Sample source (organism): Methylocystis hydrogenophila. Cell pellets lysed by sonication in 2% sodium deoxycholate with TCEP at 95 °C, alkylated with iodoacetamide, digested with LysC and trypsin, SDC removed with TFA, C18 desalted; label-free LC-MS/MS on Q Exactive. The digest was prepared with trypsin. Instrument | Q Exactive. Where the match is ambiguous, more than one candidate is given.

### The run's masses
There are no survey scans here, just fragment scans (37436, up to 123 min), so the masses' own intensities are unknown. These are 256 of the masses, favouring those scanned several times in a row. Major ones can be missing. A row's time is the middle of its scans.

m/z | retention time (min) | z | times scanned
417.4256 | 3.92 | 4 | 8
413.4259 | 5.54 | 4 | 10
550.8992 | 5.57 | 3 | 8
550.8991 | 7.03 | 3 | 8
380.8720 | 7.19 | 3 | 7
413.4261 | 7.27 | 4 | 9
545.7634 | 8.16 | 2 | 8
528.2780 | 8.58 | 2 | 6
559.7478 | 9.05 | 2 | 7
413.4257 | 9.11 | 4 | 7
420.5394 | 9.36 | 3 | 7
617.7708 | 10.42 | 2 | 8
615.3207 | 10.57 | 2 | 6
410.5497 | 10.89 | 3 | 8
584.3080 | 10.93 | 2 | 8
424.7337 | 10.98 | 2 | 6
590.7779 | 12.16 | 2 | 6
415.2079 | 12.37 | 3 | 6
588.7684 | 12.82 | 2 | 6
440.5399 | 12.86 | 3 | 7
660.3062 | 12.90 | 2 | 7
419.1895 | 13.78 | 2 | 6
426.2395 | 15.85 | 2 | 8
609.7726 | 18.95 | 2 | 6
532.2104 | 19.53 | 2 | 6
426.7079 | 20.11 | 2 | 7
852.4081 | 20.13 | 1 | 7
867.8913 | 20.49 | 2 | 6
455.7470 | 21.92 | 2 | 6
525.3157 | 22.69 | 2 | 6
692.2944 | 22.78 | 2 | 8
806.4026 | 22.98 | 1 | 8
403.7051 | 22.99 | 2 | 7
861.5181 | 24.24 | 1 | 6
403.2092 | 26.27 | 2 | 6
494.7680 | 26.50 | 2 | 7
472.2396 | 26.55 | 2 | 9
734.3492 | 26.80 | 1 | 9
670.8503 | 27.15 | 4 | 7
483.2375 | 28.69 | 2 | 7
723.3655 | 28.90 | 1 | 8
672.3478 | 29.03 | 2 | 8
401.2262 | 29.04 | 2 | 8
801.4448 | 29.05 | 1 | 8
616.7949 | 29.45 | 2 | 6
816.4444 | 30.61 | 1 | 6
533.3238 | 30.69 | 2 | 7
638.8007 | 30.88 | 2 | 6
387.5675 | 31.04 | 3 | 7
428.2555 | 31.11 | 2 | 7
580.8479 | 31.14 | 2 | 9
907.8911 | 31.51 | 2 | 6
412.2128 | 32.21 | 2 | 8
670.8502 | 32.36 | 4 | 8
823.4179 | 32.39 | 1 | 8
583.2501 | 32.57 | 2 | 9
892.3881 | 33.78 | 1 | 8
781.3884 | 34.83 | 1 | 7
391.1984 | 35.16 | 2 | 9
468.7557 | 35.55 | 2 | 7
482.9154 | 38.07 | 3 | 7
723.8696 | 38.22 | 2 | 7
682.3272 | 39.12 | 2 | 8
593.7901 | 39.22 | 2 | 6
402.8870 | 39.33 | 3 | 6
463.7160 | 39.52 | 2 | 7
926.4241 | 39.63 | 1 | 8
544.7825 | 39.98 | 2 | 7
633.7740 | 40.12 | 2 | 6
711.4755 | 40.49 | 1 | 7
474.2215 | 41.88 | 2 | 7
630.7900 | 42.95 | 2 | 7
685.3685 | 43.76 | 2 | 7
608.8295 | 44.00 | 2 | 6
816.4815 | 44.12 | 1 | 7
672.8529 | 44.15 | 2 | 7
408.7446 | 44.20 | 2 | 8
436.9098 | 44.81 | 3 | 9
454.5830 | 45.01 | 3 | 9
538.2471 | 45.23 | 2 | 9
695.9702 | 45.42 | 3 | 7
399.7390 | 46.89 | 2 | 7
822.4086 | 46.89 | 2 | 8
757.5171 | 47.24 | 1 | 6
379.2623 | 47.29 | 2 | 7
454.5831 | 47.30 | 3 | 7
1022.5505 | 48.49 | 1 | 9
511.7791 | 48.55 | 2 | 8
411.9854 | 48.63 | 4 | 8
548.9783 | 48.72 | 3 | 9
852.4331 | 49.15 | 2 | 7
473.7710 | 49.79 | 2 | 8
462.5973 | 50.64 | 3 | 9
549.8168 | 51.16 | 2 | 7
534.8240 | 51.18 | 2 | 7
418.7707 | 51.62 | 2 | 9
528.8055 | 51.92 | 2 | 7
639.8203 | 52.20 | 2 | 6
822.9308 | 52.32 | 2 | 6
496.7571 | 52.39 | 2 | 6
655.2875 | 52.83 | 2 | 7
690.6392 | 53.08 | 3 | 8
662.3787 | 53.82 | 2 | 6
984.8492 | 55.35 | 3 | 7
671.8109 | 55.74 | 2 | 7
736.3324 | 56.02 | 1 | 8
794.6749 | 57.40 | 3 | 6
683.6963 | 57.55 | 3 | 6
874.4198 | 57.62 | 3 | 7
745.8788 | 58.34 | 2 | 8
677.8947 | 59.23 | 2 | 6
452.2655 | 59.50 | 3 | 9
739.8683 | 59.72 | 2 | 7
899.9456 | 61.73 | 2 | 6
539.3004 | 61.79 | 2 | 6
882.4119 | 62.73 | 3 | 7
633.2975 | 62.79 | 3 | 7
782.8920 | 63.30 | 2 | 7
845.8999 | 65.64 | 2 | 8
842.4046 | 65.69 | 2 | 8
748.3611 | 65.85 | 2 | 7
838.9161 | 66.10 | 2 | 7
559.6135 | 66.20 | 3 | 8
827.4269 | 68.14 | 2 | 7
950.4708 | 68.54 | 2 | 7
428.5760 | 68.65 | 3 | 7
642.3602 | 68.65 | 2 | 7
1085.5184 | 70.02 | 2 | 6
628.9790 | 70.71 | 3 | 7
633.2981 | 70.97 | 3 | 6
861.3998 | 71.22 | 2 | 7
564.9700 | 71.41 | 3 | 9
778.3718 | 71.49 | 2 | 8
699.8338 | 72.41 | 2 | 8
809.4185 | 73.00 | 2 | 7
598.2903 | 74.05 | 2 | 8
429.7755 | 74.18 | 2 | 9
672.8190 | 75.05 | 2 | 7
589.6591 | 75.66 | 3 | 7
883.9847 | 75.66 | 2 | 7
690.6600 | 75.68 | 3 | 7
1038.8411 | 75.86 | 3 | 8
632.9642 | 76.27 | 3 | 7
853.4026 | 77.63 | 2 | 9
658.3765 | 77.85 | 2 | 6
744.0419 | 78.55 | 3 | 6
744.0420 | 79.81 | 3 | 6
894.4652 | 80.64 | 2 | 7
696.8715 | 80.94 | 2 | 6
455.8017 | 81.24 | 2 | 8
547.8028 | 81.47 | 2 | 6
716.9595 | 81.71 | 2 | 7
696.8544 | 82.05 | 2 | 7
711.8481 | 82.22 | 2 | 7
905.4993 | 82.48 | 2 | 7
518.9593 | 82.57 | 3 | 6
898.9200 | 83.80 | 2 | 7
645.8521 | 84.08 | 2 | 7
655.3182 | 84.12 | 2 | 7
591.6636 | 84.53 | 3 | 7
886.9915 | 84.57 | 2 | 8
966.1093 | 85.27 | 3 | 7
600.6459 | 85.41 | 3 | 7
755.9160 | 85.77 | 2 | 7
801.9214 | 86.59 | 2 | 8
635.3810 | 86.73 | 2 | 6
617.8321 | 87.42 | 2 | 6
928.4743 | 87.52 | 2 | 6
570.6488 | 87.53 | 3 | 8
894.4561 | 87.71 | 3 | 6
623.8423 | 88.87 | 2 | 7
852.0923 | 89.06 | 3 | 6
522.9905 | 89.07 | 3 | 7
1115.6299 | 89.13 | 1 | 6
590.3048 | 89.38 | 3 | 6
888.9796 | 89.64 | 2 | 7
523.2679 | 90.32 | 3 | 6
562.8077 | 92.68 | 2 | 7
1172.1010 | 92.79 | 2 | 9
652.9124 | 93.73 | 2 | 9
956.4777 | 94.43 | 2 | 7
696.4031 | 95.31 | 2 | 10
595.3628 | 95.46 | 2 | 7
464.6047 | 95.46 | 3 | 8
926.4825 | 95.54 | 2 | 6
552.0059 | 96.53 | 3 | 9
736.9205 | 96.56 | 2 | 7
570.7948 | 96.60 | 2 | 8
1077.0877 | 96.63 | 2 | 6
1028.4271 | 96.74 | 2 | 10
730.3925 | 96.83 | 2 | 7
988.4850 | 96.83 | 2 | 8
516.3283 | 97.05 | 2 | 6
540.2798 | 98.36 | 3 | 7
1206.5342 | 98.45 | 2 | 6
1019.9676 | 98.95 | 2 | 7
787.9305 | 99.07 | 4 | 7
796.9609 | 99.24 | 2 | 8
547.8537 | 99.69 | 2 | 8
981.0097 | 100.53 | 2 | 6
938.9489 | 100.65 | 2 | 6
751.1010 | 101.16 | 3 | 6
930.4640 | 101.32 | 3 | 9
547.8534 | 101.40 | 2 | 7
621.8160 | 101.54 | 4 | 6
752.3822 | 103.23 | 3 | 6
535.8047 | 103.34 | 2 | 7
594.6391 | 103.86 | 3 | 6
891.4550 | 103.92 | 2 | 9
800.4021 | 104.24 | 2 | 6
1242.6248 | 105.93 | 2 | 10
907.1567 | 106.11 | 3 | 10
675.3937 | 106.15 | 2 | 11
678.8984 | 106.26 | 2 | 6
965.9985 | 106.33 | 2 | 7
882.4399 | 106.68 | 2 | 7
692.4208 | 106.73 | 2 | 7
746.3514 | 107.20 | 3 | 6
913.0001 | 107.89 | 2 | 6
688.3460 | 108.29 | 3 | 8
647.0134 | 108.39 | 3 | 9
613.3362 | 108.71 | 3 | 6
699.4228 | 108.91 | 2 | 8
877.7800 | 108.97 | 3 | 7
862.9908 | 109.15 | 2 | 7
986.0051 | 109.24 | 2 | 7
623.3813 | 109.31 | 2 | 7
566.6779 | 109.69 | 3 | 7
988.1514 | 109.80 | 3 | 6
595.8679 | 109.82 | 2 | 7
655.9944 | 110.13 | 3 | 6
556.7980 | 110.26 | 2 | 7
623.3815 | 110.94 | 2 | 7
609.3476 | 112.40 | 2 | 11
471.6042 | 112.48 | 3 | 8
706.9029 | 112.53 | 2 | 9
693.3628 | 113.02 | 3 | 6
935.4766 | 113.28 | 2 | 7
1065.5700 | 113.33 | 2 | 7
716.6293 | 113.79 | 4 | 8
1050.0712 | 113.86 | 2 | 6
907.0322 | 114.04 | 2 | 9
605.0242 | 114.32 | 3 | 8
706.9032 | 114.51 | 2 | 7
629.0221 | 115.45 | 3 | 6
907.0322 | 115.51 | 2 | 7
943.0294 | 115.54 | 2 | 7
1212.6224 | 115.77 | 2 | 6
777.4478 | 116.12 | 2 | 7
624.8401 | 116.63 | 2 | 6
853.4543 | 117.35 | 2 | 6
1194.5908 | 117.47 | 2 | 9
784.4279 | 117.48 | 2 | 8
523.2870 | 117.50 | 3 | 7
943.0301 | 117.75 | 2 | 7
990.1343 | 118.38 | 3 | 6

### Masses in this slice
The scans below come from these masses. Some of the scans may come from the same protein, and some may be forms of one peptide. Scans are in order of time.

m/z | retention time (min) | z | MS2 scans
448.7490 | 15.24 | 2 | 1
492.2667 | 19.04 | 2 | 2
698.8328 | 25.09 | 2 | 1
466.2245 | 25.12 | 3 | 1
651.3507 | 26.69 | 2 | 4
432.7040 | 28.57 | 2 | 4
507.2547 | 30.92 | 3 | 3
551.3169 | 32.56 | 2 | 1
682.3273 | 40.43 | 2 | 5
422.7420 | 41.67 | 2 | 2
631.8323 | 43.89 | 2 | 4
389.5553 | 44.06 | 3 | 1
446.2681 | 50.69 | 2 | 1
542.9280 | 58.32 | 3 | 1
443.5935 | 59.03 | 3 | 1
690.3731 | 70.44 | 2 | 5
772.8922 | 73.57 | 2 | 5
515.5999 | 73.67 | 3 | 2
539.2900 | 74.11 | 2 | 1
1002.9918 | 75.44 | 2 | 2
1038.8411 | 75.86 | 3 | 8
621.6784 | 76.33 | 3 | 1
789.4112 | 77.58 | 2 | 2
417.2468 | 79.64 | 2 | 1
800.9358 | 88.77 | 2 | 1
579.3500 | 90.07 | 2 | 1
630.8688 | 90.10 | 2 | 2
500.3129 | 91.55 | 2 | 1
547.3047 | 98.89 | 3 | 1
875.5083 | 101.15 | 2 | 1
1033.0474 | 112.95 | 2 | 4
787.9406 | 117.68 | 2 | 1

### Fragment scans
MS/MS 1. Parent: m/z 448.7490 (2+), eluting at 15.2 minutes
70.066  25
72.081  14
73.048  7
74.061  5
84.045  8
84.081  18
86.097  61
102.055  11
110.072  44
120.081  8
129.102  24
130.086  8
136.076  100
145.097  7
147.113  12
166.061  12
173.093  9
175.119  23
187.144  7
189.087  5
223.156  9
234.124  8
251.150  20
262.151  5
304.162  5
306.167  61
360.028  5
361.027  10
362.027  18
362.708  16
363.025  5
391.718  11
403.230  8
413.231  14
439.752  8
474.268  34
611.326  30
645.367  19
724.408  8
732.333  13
Interpretation: ATIHAVER, 99%
From: FAD-binding protein (EHO51_10205, A0A3G8M5D9, Methylocystis rosea)
Peaks accounted for: Imm-V at 72.081; Imm-T at 74.061; Imm-E-H2O at 84.045; Imm-L/I at 86.097; Imm-E at 102.055; Imm-H at 110.072; a2 at 145.097; b2 at 173.093; y1 at 175.119; int(IH-CO) at 223.156; int(IH) at 251.150; y2 at 304.162; y5(2+) at 306.167; y6(2+) at 362.708; y3 at 403.230; y7(2+) at 413.231; y4 at 474.268; y5 at 611.326; y6 at 724.408

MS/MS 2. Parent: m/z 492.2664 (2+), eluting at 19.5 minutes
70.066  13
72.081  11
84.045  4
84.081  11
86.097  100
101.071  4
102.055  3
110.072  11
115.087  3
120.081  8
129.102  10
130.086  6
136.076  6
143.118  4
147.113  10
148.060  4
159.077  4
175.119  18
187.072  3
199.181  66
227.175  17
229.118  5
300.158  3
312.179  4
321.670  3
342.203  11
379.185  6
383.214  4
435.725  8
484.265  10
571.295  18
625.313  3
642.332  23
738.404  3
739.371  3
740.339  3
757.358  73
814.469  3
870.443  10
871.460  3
Interpretation: LLDASTAHR, 99%
From: N-acetyl-gamma-glutamyl-phosphate reductase (argC, A0A3G8M4K8, Methylocystis rosea)
Peaks accounted for: Imm-L/I at 86.097; Imm-H at 110.072; int(AS) at 159.077; y1 at 175.119; int(DA) at 187.072; a2 at 199.181; b2 at 227.175; int(LD) at 229.118; int(LDA) at 300.158; y2 at 312.179; y6(2+) at 321.670; b3 at 342.203; y7(2+) at 379.185; y3 at 383.214; y8(2+) at 435.725; y4 at 484.265; y5 at 571.295; y6 at 642.332; y7-NH3 at 740.339; y7 at 757.358; y8 at 870.443

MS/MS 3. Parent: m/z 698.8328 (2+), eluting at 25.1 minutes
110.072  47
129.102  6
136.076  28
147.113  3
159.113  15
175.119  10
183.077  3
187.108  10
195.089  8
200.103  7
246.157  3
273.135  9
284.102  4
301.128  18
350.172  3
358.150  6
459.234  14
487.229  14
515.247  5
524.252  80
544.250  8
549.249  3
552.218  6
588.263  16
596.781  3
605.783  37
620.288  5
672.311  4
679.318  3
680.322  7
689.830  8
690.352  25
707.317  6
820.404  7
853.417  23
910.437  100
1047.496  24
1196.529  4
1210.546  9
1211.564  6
Interpretation: SVYHGYGSNSVAR, 99%
From: Uncharacterized protein (F7D13_05865, A0ABX6ENW4, Methylocystis rosea)
Peaks accounted for: Imm-H at 110.072; Imm-Y at 136.076; a2 at 159.113; y1 at 175.119; b2 at 187.108; int(HG) at 195.089; y2 at 246.157; int(YH-CO) at 273.135; int(YH) at 301.128; b3 at 350.172; int(YHG) at 358.150; a4 at 459.234; b4 at 487.229; y10-H2O(2+) at 515.247; y10(2+) at 524.252; b5 at 544.250; y11-H2O(2+) at 596.781; y11(2+) at 605.783; a6 at 679.318; precursor-H2O(2+) at 689.830; y7 at 690.352; b6 at 707.317; y8 at 853.417; y9 at 910.437; y10 at 1047.496

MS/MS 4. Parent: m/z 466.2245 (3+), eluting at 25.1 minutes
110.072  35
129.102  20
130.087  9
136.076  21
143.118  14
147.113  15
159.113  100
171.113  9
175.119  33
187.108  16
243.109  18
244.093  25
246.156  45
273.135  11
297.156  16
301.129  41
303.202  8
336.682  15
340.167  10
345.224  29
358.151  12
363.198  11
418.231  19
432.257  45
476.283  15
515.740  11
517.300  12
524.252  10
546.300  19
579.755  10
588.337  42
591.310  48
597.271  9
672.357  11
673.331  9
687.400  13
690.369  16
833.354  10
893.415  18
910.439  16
The same neutral mass as scan 3, at another charge and at about the same time. The peaks in common include that scan's b2, y1, y2, y9 and y10(2+).
Interpretation: SVYHGYGSNSVAR, 99%
From: Uncharacterized protein (F7D13_05865, A0ABX6ENW4, Methylocystis rosea)
Peaks accounted for: Imm-H at 110.072; Imm-Y at 136.076; int(VA-CO) at 143.118; a2 at 159.113; int(VA) at 171.113; y1 at 175.119; b2 at 187.108; y2 at 246.156; int(YH-CO) at 273.135; int(YH) at 301.129; y3 at 345.224; int(YHG) at 358.151; y4 at 432.257; y10-NH3(2+) at 515.740; y10(2+) at 524.252; y5 at 546.300; y11-NH3(2+) at 597.271; y7-NH3 at 673.331; b8-H2O at 833.354; y9-NH3 at 893.415; y9 at 910.439
Looks chimeric with: GDAVAVDGVK [z=2] - y1 at 147.113; b3 at 244.093; y3 at 303.202; y4 at 418.231; y5 at 517.300; y6 at 588.337; y7 at 687.400

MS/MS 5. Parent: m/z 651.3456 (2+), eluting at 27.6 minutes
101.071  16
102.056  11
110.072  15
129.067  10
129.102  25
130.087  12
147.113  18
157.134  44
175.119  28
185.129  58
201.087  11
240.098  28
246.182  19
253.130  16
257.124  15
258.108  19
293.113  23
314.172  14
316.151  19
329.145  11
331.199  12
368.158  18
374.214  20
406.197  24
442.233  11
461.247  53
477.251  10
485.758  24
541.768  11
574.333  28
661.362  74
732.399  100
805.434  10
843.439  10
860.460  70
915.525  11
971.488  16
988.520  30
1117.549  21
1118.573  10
Interpretation: LAEQQASLSAQR, 99%
From: M23ase beta-sheet core domain-containing protein (EHO51_15405, A0A3G8M9X0, Methylocystis rosea)
Peaks accounted for: Imm-Q at 101.071; Imm-E at 102.056; a2 at 157.134; y1 at 175.119; b2 at 185.129; int(AE) at 201.087; int(EQ-H2O) at 240.098; int(QQ) at 257.124; int(EQ) at 258.108; b3 at 314.172; int(AEQ) at 329.145; y3 at 374.214; b4 at 442.233; y4 at 461.247; y9-H2O(2+) at 485.758; y5 at 574.333; y6 at 661.362; y7 at 732.399; y8-NH3 at 843.439; y8 at 860.460; y9-NH3 at 971.488; y9 at 988.520; y10 at 1117.549

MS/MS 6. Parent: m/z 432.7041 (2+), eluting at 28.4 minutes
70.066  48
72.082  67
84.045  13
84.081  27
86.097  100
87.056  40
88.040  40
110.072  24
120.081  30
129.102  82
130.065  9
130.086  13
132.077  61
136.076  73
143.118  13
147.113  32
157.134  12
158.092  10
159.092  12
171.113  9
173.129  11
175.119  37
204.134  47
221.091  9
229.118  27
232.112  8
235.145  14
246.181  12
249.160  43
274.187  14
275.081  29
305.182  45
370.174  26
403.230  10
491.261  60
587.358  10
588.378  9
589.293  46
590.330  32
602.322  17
Interpretation: NC(cam)VWTGK, 99%
From: Uncharacterized protein (F7D13_13045, A0ABX6EJD1, Methylocystis rosea)
Peaks accounted for: Imm-V at 72.082; Imm-K-NH3 at 84.081; a1 at 87.056; y1-H2O at 129.102; y1-NH3 at 130.086; y1 at 147.113; Imm-W at 159.092; y2 at 204.134; b2 at 275.081; y3 at 305.182; y4 at 491.261; y5 at 590.330

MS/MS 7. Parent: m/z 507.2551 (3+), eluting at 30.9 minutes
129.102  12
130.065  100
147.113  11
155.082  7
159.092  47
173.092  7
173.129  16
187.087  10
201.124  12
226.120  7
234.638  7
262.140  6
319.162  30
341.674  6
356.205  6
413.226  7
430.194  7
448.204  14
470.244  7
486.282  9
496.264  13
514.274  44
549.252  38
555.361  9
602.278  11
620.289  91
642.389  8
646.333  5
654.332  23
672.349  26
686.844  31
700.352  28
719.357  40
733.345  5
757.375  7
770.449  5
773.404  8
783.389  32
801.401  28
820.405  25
Interpretation: RAQGTWTVATEGDK, 99%
From: Uncharacterized protein (F7D13_13045, A0ABX6EJD1, Methylocystis rosea)
Peaks accounted for: y1-H2O at 129.102; y1 at 147.113; int(AT-H2O) at 155.082; Imm-W at 159.092; int(AT) at 173.092; int(TV-CO) at 173.129; int(TV) at 201.124; y2 at 262.140; y3 at 319.162; b6-H2O(2+) at 341.674; b3 at 356.205; b4 at 413.226; y4-H2O at 430.194; y4 at 448.204; a5 at 486.282; b5-H2O at 496.264; b5 at 514.274; y5 at 549.252; y6-H2O at 602.278; y6 at 620.289; b6 at 700.352; y7 at 719.357; a7 at 773.404; b7-H2O at 783.389; b7 at 801.401; y8 at 820.405

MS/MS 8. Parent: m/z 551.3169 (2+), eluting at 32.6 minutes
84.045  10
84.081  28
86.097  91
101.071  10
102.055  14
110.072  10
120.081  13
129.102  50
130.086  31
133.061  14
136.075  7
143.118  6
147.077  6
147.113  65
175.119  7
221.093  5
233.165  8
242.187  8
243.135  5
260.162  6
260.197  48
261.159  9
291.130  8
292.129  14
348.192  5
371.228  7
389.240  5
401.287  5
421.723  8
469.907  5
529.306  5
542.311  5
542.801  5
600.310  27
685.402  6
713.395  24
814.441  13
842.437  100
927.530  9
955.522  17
Interpretation: TRENVIEIK, 99%
From: NADH-quinone oxidoreductase subunit J (EHO51_00570, A0A3G8M0D1, Methylocystis rosea)
Peaks accounted for: Imm-E-H2O at 84.045; Imm-K-NH3 at 84.081; Imm-L/I at 86.097; Imm-E at 102.055; y1-H2O at 129.102; y1-NH3 at 130.086; y1 at 147.113; y2-H2O at 242.187; int(IE) at 243.135; y2 at 260.197; b6-H2O(2+) at 348.192; y3-H2O at 371.228; y3 at 389.240; b7(2+) at 421.723; precursor-H2O(2+) at 542.311; precursor-NH3(2+) at 542.801; b5 at 600.310; a6 at 685.402; b6 at 713.395; a7 at 814.441; b7 at 842.437; a8 at 927.530; b8 at 955.522

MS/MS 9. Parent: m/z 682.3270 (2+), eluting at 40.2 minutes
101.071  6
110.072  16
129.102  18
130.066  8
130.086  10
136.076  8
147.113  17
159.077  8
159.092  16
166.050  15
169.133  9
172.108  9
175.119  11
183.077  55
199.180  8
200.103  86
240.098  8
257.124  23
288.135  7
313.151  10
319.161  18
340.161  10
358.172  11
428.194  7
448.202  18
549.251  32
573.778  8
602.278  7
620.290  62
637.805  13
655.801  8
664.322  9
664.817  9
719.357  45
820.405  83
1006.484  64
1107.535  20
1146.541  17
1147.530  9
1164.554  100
Compared with scan 7, the neutral mass is about 156.10 Da lighter. Shared peaks include scan 7's y1, y3, y4, y5, y6, y7 and y8. Shifted by that mass: that scan's b3 to 200.103 (b2 here), b4 to 257.124 (b3 here), b5 to 358.172 (b4 here).
Interpretation: AQGTWTVATEGDK, 99%
From: Uncharacterized protein (F7D13_13045, A0ABX6EJD1, Methylocystis rosea)
Peaks accounted for: Imm-Q at 101.071; y1-H2O at 129.102; y1-NH3 at 130.086; y1 at 147.113; int(GT) at 159.077; Imm-W at 159.092; a2 at 172.108; b2-NH3 at 183.077; b2 at 200.103; b3-NH3 at 240.098; b3 at 257.124; int(TW) at 288.135; y3 at 319.161; b4-H2O at 340.161; b4 at 358.172; y4 at 448.202; y5 at 549.251; y11-H2O(2+) at 573.778; y6-H2O at 602.278; y6 at 620.290; y12-H2O(2+) at 637.805; y7 at 719.357; y8 at 820.405; y9 at 1006.484; y10 at 1107.535; y11-H2O at 1146.541; y11-NH3 at 1147.530; y11 at 1164.554

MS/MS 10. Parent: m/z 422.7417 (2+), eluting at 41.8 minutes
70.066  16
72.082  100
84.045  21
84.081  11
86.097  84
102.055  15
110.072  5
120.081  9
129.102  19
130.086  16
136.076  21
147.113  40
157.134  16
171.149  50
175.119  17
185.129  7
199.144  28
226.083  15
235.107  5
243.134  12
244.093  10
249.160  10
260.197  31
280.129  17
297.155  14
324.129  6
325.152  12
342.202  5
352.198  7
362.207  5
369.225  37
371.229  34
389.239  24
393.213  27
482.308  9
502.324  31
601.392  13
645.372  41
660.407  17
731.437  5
Relative to scan 8, the neutral mass is about 257.15 Da lighter. The peaks in common include that scan's y1, y2 and y3.
Interpretation: ENVIEIK, 99%
From: NADH-quinone oxidoreductase subunit J (EHO51_00570, A0A3G8M0D1, Methylocystis rosea)
Peaks accounted for: Imm-V at 72.082; Imm-E-H2O at 84.045; Imm-K-NH3 at 84.081; Imm-L/I at 86.097; a1 at 102.055; y1-H2O at 129.102; y1-NH3 at 130.086; y1 at 147.113; b2-H2O at 226.083; int(IE) at 243.134; b2 at 244.093; y2 at 260.197; b3-H2O at 325.152; int(VIE) at 342.202; y3-H2O at 371.229; y3 at 389.239; y4 at 502.324; y5 at 601.392

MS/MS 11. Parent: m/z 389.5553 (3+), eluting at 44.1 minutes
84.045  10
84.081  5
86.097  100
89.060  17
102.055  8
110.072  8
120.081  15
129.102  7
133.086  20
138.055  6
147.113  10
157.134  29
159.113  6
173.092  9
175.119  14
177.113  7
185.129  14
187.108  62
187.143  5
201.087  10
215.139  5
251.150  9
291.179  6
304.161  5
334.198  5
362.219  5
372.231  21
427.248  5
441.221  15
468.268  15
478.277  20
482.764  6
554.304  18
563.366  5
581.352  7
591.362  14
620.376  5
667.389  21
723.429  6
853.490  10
Interpretation: LAESVLLHER, 99%
From: 4-(hydroxymethyl)-2-furancarboxaldehyde-phosphate synthase (F7D13_12615, A0ABX6EK12, Methylocystis rosea)
Peaks accounted for: Imm-E-H2O at 84.045; Imm-L/I at 86.097; Imm-E at 102.055; Imm-H at 110.072; a2 at 157.134; int(SV-CO) at 159.113; int(AE-CO) at 173.092; y1 at 175.119; b2 at 185.129; int(SV) at 187.108; int(AE) at 201.087; int(LH) at 251.150; y2 at 304.161; y5(2+) at 334.198; y7(2+) at 427.248; y3 at 441.221; y8-H2O(2+) at 482.764; y4 at 554.304; y5 at 667.389; y7 at 853.490

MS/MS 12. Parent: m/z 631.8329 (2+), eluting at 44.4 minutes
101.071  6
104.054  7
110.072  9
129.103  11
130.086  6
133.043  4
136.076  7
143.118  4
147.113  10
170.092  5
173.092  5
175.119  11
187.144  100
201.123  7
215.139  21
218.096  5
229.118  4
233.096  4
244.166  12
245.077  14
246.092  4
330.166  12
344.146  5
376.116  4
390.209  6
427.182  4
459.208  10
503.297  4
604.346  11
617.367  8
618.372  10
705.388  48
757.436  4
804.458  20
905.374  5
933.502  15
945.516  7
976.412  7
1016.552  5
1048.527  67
Interpretation: TIDEVTTLQSR, 99%
From: Phasin domain-containing protein (F7D13_12300, A0ABX6EJ01, Methylocystis rosea)
Peaks accounted for: Imm-Q at 101.071; y1 at 175.119; a2 at 187.144; int(VT) at 201.123; b2 at 215.139; int(ID) at 229.118; int(DE) at 245.077; b3 at 330.166; int(DEV) at 344.146; y3 at 390.209; b4 at 459.208; y4 at 503.297; y5 at 604.346; y6 at 705.388; y7 at 804.458; y8 at 933.502; y9 at 1048.527

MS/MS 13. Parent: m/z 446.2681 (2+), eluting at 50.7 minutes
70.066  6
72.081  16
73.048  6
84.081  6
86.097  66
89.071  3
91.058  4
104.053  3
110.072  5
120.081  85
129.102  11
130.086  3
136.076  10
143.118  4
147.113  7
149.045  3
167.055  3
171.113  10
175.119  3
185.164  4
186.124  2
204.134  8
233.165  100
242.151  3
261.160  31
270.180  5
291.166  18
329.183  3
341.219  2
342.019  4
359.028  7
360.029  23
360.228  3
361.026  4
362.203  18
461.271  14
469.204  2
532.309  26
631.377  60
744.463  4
Interpretation: FIVAVASGK, 99%
From: Iron-sulfur cluster carrier protein (EHO51_06475, A0A3G8M5G9, Methylocystis rosea)
Peaks accounted for: Imm-V at 72.081; Imm-K-NH3 at 84.081; Imm-L/I at 86.097; Imm-F at 120.081; y1-H2O at 129.102; y1-NH3 at 130.086; int(VA-CO) at 143.118; y1 at 147.113; int(VA) at 171.113; y2-H2O at 186.124; y2 at 204.134; a2 at 233.165; int(AVA) at 242.151; b2 at 261.160; int(VAV) at 270.180; y3 at 291.166; int(AVAS) at 329.183; int(VAVA) at 341.219; b3 at 360.228; y4 at 362.203; y5 at 461.271; y6 at 532.309; y7 at 631.377; y8 at 744.463

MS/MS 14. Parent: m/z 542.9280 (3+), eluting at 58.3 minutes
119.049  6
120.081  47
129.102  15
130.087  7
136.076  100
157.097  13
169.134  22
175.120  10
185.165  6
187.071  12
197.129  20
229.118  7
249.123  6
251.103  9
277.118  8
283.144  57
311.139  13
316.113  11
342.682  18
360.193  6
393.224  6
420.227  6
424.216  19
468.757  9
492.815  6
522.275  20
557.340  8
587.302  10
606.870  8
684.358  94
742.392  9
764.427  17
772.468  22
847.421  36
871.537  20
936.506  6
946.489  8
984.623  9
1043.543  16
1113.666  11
Interpretation: YFEGSPVYPGHFAR, 99%
From: Alpha/beta hydrolase (F7D13_05845, A0ABX6EFL9, Methylocystis rosea)
Peaks accounted for: Imm-F at 120.081; Imm-Y at 136.076; int(PV-CO) at 169.134; y1 at 175.120; int(EG) at 187.071; int(PV) at 197.129; int(FE-CO) at 249.123; int(FE) at 277.118; a2 at 283.144; b2 at 311.139; y6(2+) at 342.682; int(PVY) at 360.193; y3 at 393.224; y7(2+) at 424.216; y9(2+) at 522.275; y5 at 587.302; y6 at 684.358; y7 at 847.421; y8 at 946.489; y9 at 1043.543
Looks chimeric with: VGEEVEIVGIRPTTK [z=3] - b2 at 157.097; y7 at 772.468; y8 at 871.537; y9 at 984.623; y10 at 1113.666

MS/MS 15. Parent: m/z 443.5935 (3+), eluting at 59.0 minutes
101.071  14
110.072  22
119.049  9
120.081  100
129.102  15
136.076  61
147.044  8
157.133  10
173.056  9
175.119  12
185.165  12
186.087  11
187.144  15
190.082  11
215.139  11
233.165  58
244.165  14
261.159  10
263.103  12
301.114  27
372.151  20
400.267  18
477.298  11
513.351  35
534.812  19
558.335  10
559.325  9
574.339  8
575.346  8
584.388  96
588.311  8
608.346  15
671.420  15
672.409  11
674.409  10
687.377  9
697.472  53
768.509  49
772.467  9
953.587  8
Interpretation: LFDGQALAIRPK, 99%
From: Uncharacterized protein (F7D13_05865, A0ABX6ENW4, Methylocystis rosea)
Peaks accounted for: Imm-Q at 101.071; Imm-F at 120.081; y1-H2O at 129.102; int(DG) at 173.056; int(GQ) at 186.087; a2 at 233.165; y2 at 244.165; b2 at 261.159; int(FD) at 263.103; int(DGQ) at 301.114; int(DGQA) at 372.151; y3 at 400.267; y9(2+) at 477.298; y4 at 513.351; y10(2+) at 534.812; y5 at 584.388; y11(2+) at 608.346; y6 at 697.472; y7 at 768.509; y9 at 953.587

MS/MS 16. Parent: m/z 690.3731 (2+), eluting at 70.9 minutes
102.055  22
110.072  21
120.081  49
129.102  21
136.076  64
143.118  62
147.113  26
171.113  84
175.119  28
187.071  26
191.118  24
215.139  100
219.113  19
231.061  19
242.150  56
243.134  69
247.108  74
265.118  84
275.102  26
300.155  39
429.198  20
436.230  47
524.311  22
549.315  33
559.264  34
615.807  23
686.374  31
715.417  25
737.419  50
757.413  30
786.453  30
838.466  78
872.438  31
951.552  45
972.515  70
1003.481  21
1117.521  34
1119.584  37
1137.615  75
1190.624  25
Interpretation: LEGELTGGVYTLK, 99%
From: Uncharacterized protein (F7D13_13045, A0ABX6EJD1, Methylocystis rosea)
Peaks accounted for: Imm-E at 102.055; y1-H2O at 129.102; Imm-Y at 136.076; y1 at 147.113; a2 at 215.139; b2 at 243.134; b3 at 300.155; b4 at 429.198; y4 at 524.311; y7 at 737.419; y8 at 838.466; y9 at 951.552; y11 at 1137.615

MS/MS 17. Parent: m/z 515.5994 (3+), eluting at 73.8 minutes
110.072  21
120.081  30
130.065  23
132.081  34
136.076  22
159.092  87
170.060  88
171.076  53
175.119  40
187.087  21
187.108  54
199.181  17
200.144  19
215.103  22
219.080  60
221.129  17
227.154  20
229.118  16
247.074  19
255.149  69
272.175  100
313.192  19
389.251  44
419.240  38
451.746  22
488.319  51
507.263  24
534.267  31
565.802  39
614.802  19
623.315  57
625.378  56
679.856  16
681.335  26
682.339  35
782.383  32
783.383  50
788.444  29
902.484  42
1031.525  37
Interpretation: WIDVENYHVTLR, 99%
From: RNA 2',3'-cyclic phosphodiesterase (thpR, A0A3G8M4X6, Methylocystis rosea)
Peaks accounted for: Imm-H at 110.072; Imm-Y at 136.076; Imm-W at 159.092; y1 at 175.119; int(DV-CO) at 187.108; int(DV) at 215.103; int(ID) at 229.118; a2 at 272.175; y5(2+) at 313.192; y3 at 389.251; y7(2+) at 451.746; y4 at 488.319; y8-H2O(2+) at 507.263; y9(2+) at 565.802; y10-NH3(2+) at 614.802; y10(2+) at 623.315; y5 at 625.378; y11(2+) at 679.856; y6 at 788.444; y7 at 902.484; y8 at 1031.525

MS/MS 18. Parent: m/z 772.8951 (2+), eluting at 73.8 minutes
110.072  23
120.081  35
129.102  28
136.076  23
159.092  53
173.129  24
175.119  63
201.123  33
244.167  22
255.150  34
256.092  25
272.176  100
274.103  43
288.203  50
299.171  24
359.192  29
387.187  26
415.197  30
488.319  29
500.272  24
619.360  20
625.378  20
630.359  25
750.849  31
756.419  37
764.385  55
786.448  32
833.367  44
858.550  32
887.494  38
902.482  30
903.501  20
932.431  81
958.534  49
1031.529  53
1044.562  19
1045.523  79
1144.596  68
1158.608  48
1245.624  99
Same neutral mass as scan 17, at another charge and at about the same time. The peaks in common include that scan's y1, y4, y5, y7 and y8.
Interpretation: WIDVENYHVTLR, 98%
From: RNA 2',3'-cyclic phosphodiesterase (thpR, A0A3G8M4X6, Methylocystis rosea)
Peaks accounted for: Imm-H at 110.072; Imm-Y at 136.076; Imm-W at 159.092; y1 at 175.119; a2 at 272.176; y2 at 288.203; b3 at 415.197; y4 at 488.319; y5 at 625.378; precursor-NH3(2+) at 764.385; y7 at 902.482; y8 at 1031.529; y10 at 1245.624
Looks chimeric with: ASDILIVDDEADIR [z=2] - b3 at 274.103; b4 at 387.187; b5 at 500.272; y7 at 833.367; y8 at 932.431

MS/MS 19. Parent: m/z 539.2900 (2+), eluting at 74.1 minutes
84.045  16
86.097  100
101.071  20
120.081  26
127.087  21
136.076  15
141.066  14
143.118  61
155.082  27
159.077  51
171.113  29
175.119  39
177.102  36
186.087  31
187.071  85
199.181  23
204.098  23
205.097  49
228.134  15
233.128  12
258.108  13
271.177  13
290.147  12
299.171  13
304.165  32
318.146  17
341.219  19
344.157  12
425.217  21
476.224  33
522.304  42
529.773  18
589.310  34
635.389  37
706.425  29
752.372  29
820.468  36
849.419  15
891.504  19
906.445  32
Interpretation: DAANALSFIR, 99%
From: RNA 2',3'-cyclic phosphodiesterase (thpR, A0A3G8M4X6, Methylocystis rosea)
Peaks accounted for: Imm-L/I at 86.097; Imm-F at 120.081; a2 at 159.077; y1 at 175.119; int(AN) at 186.087; b2 at 187.071; b3 at 258.108; y2-NH3 at 271.177; int(NAL) at 299.171; y4 at 522.304; y5 at 635.389; y6 at 706.425; y7 at 820.468; y8 at 891.504

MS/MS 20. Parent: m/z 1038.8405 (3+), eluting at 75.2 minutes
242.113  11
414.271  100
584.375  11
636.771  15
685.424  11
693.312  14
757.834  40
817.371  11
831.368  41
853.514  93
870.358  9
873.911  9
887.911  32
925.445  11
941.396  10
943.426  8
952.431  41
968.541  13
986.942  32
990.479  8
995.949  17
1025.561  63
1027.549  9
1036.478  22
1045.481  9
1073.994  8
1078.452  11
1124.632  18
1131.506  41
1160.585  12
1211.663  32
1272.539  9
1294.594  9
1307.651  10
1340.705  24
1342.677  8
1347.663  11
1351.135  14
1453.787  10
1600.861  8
Interpretation: unknown

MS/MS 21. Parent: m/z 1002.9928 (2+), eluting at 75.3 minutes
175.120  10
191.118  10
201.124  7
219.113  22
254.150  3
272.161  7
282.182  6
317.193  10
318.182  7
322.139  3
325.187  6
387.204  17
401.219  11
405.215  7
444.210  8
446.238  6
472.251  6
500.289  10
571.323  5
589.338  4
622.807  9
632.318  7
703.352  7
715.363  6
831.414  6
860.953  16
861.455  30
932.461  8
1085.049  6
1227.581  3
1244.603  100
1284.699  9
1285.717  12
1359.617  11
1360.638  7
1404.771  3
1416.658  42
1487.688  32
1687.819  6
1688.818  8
Interpretation: AFVSLAGDPSQTQAWEAAR, 99%
From: Iron-sulfur cluster carrier protein (EHO51_06475, A0A3G8M5G9, Methylocystis rosea)
Peaks accounted for: y1 at 175.120; a2 at 191.118; int(SL) at 201.124; b2 at 219.113; int(SLA-H2O) at 254.150; int(SLA) at 272.161; y3 at 317.193; b3 at 318.182; b4-H2O at 387.204; b4 at 405.215; y4 at 446.238; b5-H2O at 500.289; b6-H2O at 571.323; b6 at 589.338; y11(2+) at 622.807; y5 at 632.318; y6 at 703.352; y7 at 831.414; y8 at 932.461; y11-NH3 at 1227.581; y11 at 1244.603; y13 at 1416.658; y14 at 1487.688; y16 at 1687.819; y16 M+1 at 1688.818

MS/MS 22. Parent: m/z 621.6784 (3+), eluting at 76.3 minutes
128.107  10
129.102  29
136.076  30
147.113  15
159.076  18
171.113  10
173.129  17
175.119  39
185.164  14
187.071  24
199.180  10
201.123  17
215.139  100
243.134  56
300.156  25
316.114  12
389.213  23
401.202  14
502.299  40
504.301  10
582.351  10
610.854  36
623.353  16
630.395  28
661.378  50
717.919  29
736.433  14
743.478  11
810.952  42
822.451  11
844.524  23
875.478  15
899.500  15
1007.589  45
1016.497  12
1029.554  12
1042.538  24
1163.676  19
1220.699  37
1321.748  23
Against scan 16, the neutral mass is about 483.28 Da heavier. Shared peaks include scan 16's b2 and b3. Moved by the same mass: that scan's y1 to 630.395 (y5 here), y4 to 1007.589 (y8 here), y7 to 1220.699 (y11 here), y8 to 1321.748 (y12 here).
Interpretation: LEGELTGGVYTLKLVDR, 99%
From: Uncharacterized protein (F7D13_13045, A0ABX6EJD1, Methylocystis rosea)
Peaks accounted for: Imm-Y at 136.076; int(TG) at 159.076; y1 at 175.119; int(EG) at 187.071; a2 at 215.139; b2 at 243.134; b3 at 300.156; int(EGE) at 316.114; y3 at 389.213; int(GELT) at 401.202; y4 at 502.299; y8(2+) at 504.301; y11(2+) at 610.854; y5 at 630.395; y12(2+) at 661.378; y13(2+) at 717.919; y6 at 743.478; y15(2+) at 810.952; y7 at 844.524; y16(2+) at 875.478; y8 at 1007.589; y10 at 1163.676; y11 at 1220.699; y12 at 1321.748

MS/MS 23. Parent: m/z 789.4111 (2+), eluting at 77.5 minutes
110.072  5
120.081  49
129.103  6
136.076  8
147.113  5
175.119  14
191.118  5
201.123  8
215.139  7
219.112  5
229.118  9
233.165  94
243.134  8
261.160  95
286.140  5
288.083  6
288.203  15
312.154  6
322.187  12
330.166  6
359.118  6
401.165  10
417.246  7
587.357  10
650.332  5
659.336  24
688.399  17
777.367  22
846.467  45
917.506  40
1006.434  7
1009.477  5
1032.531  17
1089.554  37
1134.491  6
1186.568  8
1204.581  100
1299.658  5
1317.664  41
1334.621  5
Interpretation: IFIDGDAGTTGLEIR, 99%
From: N-acetyl-gamma-glutamyl-phosphate reductase (argC, A0A3G8M4K8, Methylocystis rosea)
Peaks accounted for: Imm-F at 120.081; y1 at 175.119; int(ID-CO) at 201.123; int(LE-CO) at 215.139; int(ID) at 229.118; a2 at 233.165; int(LE) at 243.134; b2 at 261.160; int(IDG) at 286.140; int(DGD) at 288.083; y2 at 288.203; int(DGDA) at 359.118; int(IDGD) at 401.165; y3 at 417.246; y5 at 587.357; y13-H2O(2+) at 650.332; y13(2+) at 659.336; y6 at 688.399; y8 at 846.467; y9 at 917.506; y10 at 1032.531; y11 at 1089.554; y12-H2O at 1186.568; y12 at 1204.581; y13-H2O at 1299.658; y13 at 1317.664

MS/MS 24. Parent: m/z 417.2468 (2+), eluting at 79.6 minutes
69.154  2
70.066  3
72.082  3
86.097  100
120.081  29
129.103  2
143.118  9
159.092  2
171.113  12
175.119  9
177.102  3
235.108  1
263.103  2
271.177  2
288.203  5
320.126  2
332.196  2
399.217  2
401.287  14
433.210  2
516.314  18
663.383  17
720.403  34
Interpretation: LGFDILR, 99%
From: FAD-binding protein (EHO51_10205, A0A3G8M5D9, Methylocystis rosea)
Peaks accounted for: Imm-L/I at 86.097; Imm-F at 120.081; a2 at 143.118; b2 at 171.113; y1 at 175.119; int(FD-CO) at 235.108; int(FD) at 263.103; y2-NH3 at 271.177; y2 at 288.203; int(GFD) at 320.126; y5(2+) at 332.196; y3 at 401.287; b4 at 433.210; y4 at 516.314; y5 at 663.383; y6 at 720.403

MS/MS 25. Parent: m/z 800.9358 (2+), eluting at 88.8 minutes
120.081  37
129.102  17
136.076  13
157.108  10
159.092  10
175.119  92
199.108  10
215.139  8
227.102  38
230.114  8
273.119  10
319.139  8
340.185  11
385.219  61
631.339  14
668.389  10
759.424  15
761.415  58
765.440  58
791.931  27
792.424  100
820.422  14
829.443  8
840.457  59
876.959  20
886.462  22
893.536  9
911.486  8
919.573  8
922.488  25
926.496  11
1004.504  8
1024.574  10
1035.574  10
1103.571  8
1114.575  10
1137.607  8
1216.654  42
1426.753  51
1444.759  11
Interpretation: no reliable match
Several fragments fit a peptide of similar m/z: FGNTQVLC(cam)AASLEDKPPPWLR [z=3] - y1 at 175.119; b3 at 319.139; y5 at 668.389; y6 at 765.440; y7 at 893.536; y9 at 1137.607

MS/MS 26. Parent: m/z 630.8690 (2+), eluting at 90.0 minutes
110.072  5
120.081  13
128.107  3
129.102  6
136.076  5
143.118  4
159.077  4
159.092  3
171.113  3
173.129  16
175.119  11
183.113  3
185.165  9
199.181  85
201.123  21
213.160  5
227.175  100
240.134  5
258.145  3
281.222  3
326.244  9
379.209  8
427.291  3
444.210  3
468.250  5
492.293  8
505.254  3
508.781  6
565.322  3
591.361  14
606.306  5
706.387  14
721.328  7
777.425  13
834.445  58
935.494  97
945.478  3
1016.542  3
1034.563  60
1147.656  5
Interpretation: LLVTGADVLGFR, 99%
From: 4-(hydroxymethyl)-2-furancarboxaldehyde-phosphate synthase (F7D13_12615, A0ABX6EK12, Methylocystis rosea)
Peaks accounted for: Imm-F at 120.081; int(LG-CO) at 143.118; int(TG) at 159.077; int(LG) at 171.113; int(VT-CO) at 173.129; y1 at 175.119; int(VT-H2O) at 183.113; int(LV-CO) at 185.165; a2 at 199.181; int(VT) at 201.123; int(LV) at 213.160; b2 at 227.175; int(VTG-H2O) at 240.134; int(VTG) at 258.145; b3 at 326.244; y3 at 379.209; b4 at 427.291; y9(2+) at 468.250; y4 at 492.293; y10-H2O(2+) at 508.781; y11-H2O(2+) at 565.322; y5 at 591.361; y6 at 706.387; y7 at 777.425; y8 at 834.445; y9 at 935.494; y10 at 1034.563; y11 at 1147.656

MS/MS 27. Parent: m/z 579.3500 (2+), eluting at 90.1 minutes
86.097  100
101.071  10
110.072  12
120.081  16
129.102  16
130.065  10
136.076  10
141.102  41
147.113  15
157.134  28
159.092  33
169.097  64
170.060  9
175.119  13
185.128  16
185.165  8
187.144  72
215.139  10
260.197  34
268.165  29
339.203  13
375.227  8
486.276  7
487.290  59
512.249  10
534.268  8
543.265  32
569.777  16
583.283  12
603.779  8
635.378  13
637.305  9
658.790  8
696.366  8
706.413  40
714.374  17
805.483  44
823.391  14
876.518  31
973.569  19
Interpretation: LAPAVAFIDLK, 99%
From: M23ase beta-sheet core domain-containing protein (EHO51_15405, A0A3G8M9X0, Methylocystis rosea)
Peaks accounted for: Imm-L/I at 86.097; Imm-F at 120.081; y1-H2O at 129.102; int(AP-CO) at 141.102; y1 at 147.113; a2 at 157.134; int(AP) at 169.097; b2 at 185.128; y2 at 260.197; int(PAV) at 268.165; int(APAV) at 339.203; y3 at 375.227; y9(2+) at 487.290; y5 at 635.378; y6 at 706.413; y7 at 805.483; y8 at 876.518; y9 at 973.569

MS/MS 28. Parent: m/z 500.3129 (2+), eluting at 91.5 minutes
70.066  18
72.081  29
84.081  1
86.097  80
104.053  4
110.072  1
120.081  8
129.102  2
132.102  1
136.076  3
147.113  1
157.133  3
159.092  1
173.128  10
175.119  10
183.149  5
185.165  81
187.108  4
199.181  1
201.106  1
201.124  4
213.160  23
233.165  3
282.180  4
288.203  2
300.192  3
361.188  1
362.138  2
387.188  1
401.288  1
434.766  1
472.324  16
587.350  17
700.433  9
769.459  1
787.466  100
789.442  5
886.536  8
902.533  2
Interpretation: IVSLDALLR, 99%
From: Alpha/beta hydrolase (F7D13_05845, A0ABX6EFL9, Methylocystis rosea)
Peaks accounted for: Imm-V at 72.081; Imm-L/I at 86.097; int(SL-CO) at 173.128; y1 at 175.119; a2 at 185.165; int(VS) at 187.108; int(SL) at 201.124; b2 at 213.160; b3-H2O at 282.180; y2 at 288.203; b3 at 300.192; int(SLDA) at 387.188; y3 at 401.288; y8-H2O(2+) at 434.766; y4 at 472.324; y5 at 587.350; y6 at 700.433; y7-H2O at 769.459; y7 at 787.466; y8 at 886.536

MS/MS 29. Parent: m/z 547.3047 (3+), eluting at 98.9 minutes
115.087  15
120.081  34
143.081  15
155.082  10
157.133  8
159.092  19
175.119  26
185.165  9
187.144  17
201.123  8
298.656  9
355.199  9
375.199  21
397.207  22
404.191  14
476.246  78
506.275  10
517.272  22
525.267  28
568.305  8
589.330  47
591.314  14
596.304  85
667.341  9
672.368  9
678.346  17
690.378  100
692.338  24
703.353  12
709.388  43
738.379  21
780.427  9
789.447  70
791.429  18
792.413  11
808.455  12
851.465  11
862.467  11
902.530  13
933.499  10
Interpretation: AAPGIEQAIVTLTAER, 99%
From: Iron-sulfur cluster carrier protein (EHO51_06475, A0A3G8M5G9, Methylocystis rosea)
Peaks accounted for: a2 at 115.087; b2 at 143.081; int(PG) at 155.082; y1 at 175.119; int(VT) at 201.123; y3 at 375.199; int(PGIE) at 397.207; y4 at 476.246; int(PGIEQ) at 525.267; y5 at 589.330; int(PGIEQA) at 596.304; b7 at 667.341; y6 at 690.378; b8 at 738.379; y7 at 789.447; b9 at 851.465; y8 at 902.530; b10-NH3 at 933.499

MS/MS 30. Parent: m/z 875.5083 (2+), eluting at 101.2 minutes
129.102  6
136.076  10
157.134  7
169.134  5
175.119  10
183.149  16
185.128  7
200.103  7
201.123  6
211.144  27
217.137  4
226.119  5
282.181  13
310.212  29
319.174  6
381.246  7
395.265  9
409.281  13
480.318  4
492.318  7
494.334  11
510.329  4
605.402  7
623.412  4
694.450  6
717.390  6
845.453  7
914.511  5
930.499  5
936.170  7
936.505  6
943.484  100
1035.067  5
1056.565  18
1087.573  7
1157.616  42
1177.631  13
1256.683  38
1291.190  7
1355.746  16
Interpretation: ALPLVVTLPESVEQVR, 99%
From: FAD-binding protein (EHO51_10205, A0A3G8M5D9, Methylocystis rosea)
Peaks accounted for: a2 at 157.134; y1 at 175.119; int(LP-CO) at 183.149; b2 at 185.128; int(VT) at 201.123; int(LP) at 211.144; b3 at 282.181; int(PLV) at 310.212; b4 at 395.265; int(PLVV) at 409.281; b5 at 494.334; int(PLVVT) at 510.329; int(PLVVTL) at 623.412; b7 at 694.450; y6 at 717.390; y8 at 943.484; y9 at 1056.565; y10 at 1157.616; y11 at 1256.683; y12 at 1355.746

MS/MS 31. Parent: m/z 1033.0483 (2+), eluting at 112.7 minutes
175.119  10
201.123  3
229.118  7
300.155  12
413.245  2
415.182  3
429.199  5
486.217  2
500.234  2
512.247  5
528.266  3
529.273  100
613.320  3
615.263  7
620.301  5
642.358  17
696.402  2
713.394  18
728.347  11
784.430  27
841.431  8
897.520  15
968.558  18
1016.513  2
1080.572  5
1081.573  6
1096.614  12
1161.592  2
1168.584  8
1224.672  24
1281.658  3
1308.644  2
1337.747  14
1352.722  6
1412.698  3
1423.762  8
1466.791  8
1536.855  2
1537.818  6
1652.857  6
Interpretation: unknown

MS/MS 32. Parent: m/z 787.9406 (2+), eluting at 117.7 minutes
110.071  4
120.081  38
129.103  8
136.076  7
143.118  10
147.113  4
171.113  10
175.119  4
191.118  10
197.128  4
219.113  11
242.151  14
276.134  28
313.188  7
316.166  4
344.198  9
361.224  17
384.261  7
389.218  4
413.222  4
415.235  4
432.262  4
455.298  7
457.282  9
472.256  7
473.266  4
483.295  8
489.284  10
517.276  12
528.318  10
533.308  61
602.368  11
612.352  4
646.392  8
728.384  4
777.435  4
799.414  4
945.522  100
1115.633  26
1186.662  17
Interpretation: FAGLAGLPAMLPAFAK, 99%
From: Alpha/beta hydrolase (F7D13_05845, A0ABX6EFL9, Methylocystis rosea)
Peaks accounted for: Imm-F at 120.081; y1-H2O at 129.103; int(GL-CO) at 143.118; y1 at 147.113; int(GL) at 171.113; a2 at 191.118; b2 at 219.113; int(AGL) at 242.151; b3 at 276.134; int(AGLA) at 313.188; int(PAF) at 316.166; a4 at 361.224; b4 at 389.218; int(LPAM) at 413.222; y9(2+) at 473.266; a6 at 489.284; b6 at 517.276; y5 at 533.308; b7-H2O at 612.352; y6 at 646.392; y7 at 777.435; y9 at 945.522; y11 at 1115.633; y12 at 1186.662

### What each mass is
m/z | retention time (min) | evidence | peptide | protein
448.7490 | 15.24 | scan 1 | ATIHAVER | FAD-binding protein (A0A3G8M5D9)
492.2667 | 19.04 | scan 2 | LLDASTAHR | argC
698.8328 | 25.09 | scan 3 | SVYHGYGSNSVAR | Uncharacterized protein (A0ABX6ENW4)
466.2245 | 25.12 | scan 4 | SVYHGYGSNSVAR | Uncharacterized protein (A0ABX6ENW4)
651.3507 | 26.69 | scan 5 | LAEQQASLSAQR | M23ase beta-sheet core domain-containing protein (A0A3G8M9X0)
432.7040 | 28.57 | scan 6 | NC(cam)VWTGK | Uncharacterized protein (A0ABX6EJD1)
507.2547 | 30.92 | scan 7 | RAQGTWTVATEGDK | Uncharacterized protein (A0ABX6EJD1)
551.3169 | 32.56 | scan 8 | TRENVIEIK | NADH-quinone oxidoreductase subunit J (A0A3G8M0D1)
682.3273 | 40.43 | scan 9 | AQGTWTVATEGDK | Uncharacterized protein (A0ABX6EJD1)
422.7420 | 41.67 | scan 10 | ENVIEIK | NADH-quinone oxidoreductase subunit J (A0A3G8M0D1)
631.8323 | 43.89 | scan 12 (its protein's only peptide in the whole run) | TIDEVTTLQSR | Phasin domain-containing protein (A0ABX6EJ01) (rests on one peptide)
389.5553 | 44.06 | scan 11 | LAESVLLHER | 4-(hydroxymethyl)-2-furancarboxaldehyde-phosphate synthase (A0ABX6EK12)
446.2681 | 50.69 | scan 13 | FIVAVASGK | Iron-sulfur cluster carrier protein (A0A3G8M5G9)
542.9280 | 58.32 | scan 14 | YFEGSPVYPGHFAR | Alpha/beta hydrolase (A0ABX6EFL9)
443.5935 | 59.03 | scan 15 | LFDGQALAIRPK | Uncharacterized protein (A0ABX6ENW4)
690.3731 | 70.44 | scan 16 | LEGELTGGVYTLK | Uncharacterized protein (A0ABX6EJD1)
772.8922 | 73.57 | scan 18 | WIDVENYHVTLR | thpR
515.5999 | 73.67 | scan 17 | WIDVENYHVTLR | thpR
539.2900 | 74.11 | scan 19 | DAANALSFIR | thpR
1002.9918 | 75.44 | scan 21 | AFVSLAGDPSQTQAWEAAR | Iron-sulfur cluster carrier protein (A0A3G8M5G9)
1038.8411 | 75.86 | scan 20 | not assigned | -
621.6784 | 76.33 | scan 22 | LEGELTGGVYTLKLVDR | Uncharacterized protein (A0ABX6EJD1)
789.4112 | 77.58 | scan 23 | IFIDGDAGTTGLEIR | argC
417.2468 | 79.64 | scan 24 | LGFDILR | FAD-binding protein (A0A3G8M5D9)
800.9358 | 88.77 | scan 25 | not assigned | -
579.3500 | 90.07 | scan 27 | LAPAVAFIDLK | M23ase beta-sheet core domain-containing protein (A0A3G8M9X0)
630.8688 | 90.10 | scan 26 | LLVTGADVLGFR | 4-(hydroxymethyl)-2-furancarboxaldehyde-phosphate synthase (A0ABX6EK12)
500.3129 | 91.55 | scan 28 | IVSLDALLR | Alpha/beta hydrolase (A0ABX6EFL9)
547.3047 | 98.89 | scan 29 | AAPGIEQAIVTLTAER | Iron-sulfur cluster carrier protein (A0A3G8M5G9)
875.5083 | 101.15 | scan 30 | ALPLVVTLPESVEQVR | FAD-binding protein (A0A3G8M5D9)
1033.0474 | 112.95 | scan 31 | not assigned | -
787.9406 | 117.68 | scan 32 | FAGLAGLPAMLPAFAK | Alpha/beta hydrolase (A0ABX6EFL9)

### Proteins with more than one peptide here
- Scans 1, 24 and 30: 3 peptides of FAD-binding protein (EHO51_10205, A0A3G8M5D9, Methylocystis rosea). These scans cover residues 52-67, 268-275 and 410-416 of its 497 residues.
- Scans 2 and 23: 2 peptides of N-acetyl-gamma-glutamyl-phosphate reductase (argC, A0A3G8M4K8, Methylocystis rosea). These scans cover residues 10-24 and 85-93 of its 315 residues.
- Scans 3, 4 and 15: 2 peptides of Uncharacterized protein (F7D13_05865, A0ABX6ENW4, Methylocystis rosea). These scans cover residues 104-128 of its 297 residues.
- Scans 5 and 27: 2 peptides of M23ase beta-sheet core domain-containing protein (EHO51_15405, A0A3G8M9X0, Methylocystis rosea). These scans cover residues 201-212 and 304-314 of its 455 residues.
- Scans 6, 7, 9, 16 and 22: 5 peptides of Uncharacterized protein (F7D13_13045, A0ABX6EJD1, Methylocystis rosea). These scans cover residues 36-49, 68-84 and 90-96 of its 123 residues.
- Scans 8 and 10: 2 peptides of NADH-quinone oxidoreductase subunit J (EHO51_00570, A0A3G8M0D1, Methylocystis rosea). These scans cover residues 184-192 of its 200 residues.
- Scans 11 and 26: 2 peptides of 4-(hydroxymethyl)-2-furancarboxaldehyde-phosphate synthase (F7D13_12615, A0ABX6EK12, Methylocystis rosea). These scans cover residues 185-196 and 327-336 of its 381 residues.
- Scans 13, 21 and 29: 3 peptides of Iron-sulfur cluster carrier protein (EHO51_06475, A0A3G8M5G9, Methylocystis rosea). These scans cover residues 36-54, 63-78 and 121-129 of its 378 residues.
- Scans 14, 28 and 32: 3 peptides of Alpha/beta hydrolase (F7D13_05845, A0ABX6EFL9, Methylocystis rosea). These scans cover residues 92-105, 240-255 and 456-464 of its 534 residues.
- Scans 17, 18 and 19: 2 peptides of RNA 2',3'-cyclic phosphodiesterase (thpR, A0A3G8M4X6, Methylocystis rosea). These scans cover residues 30-41 and 53-62 of its 189 residues.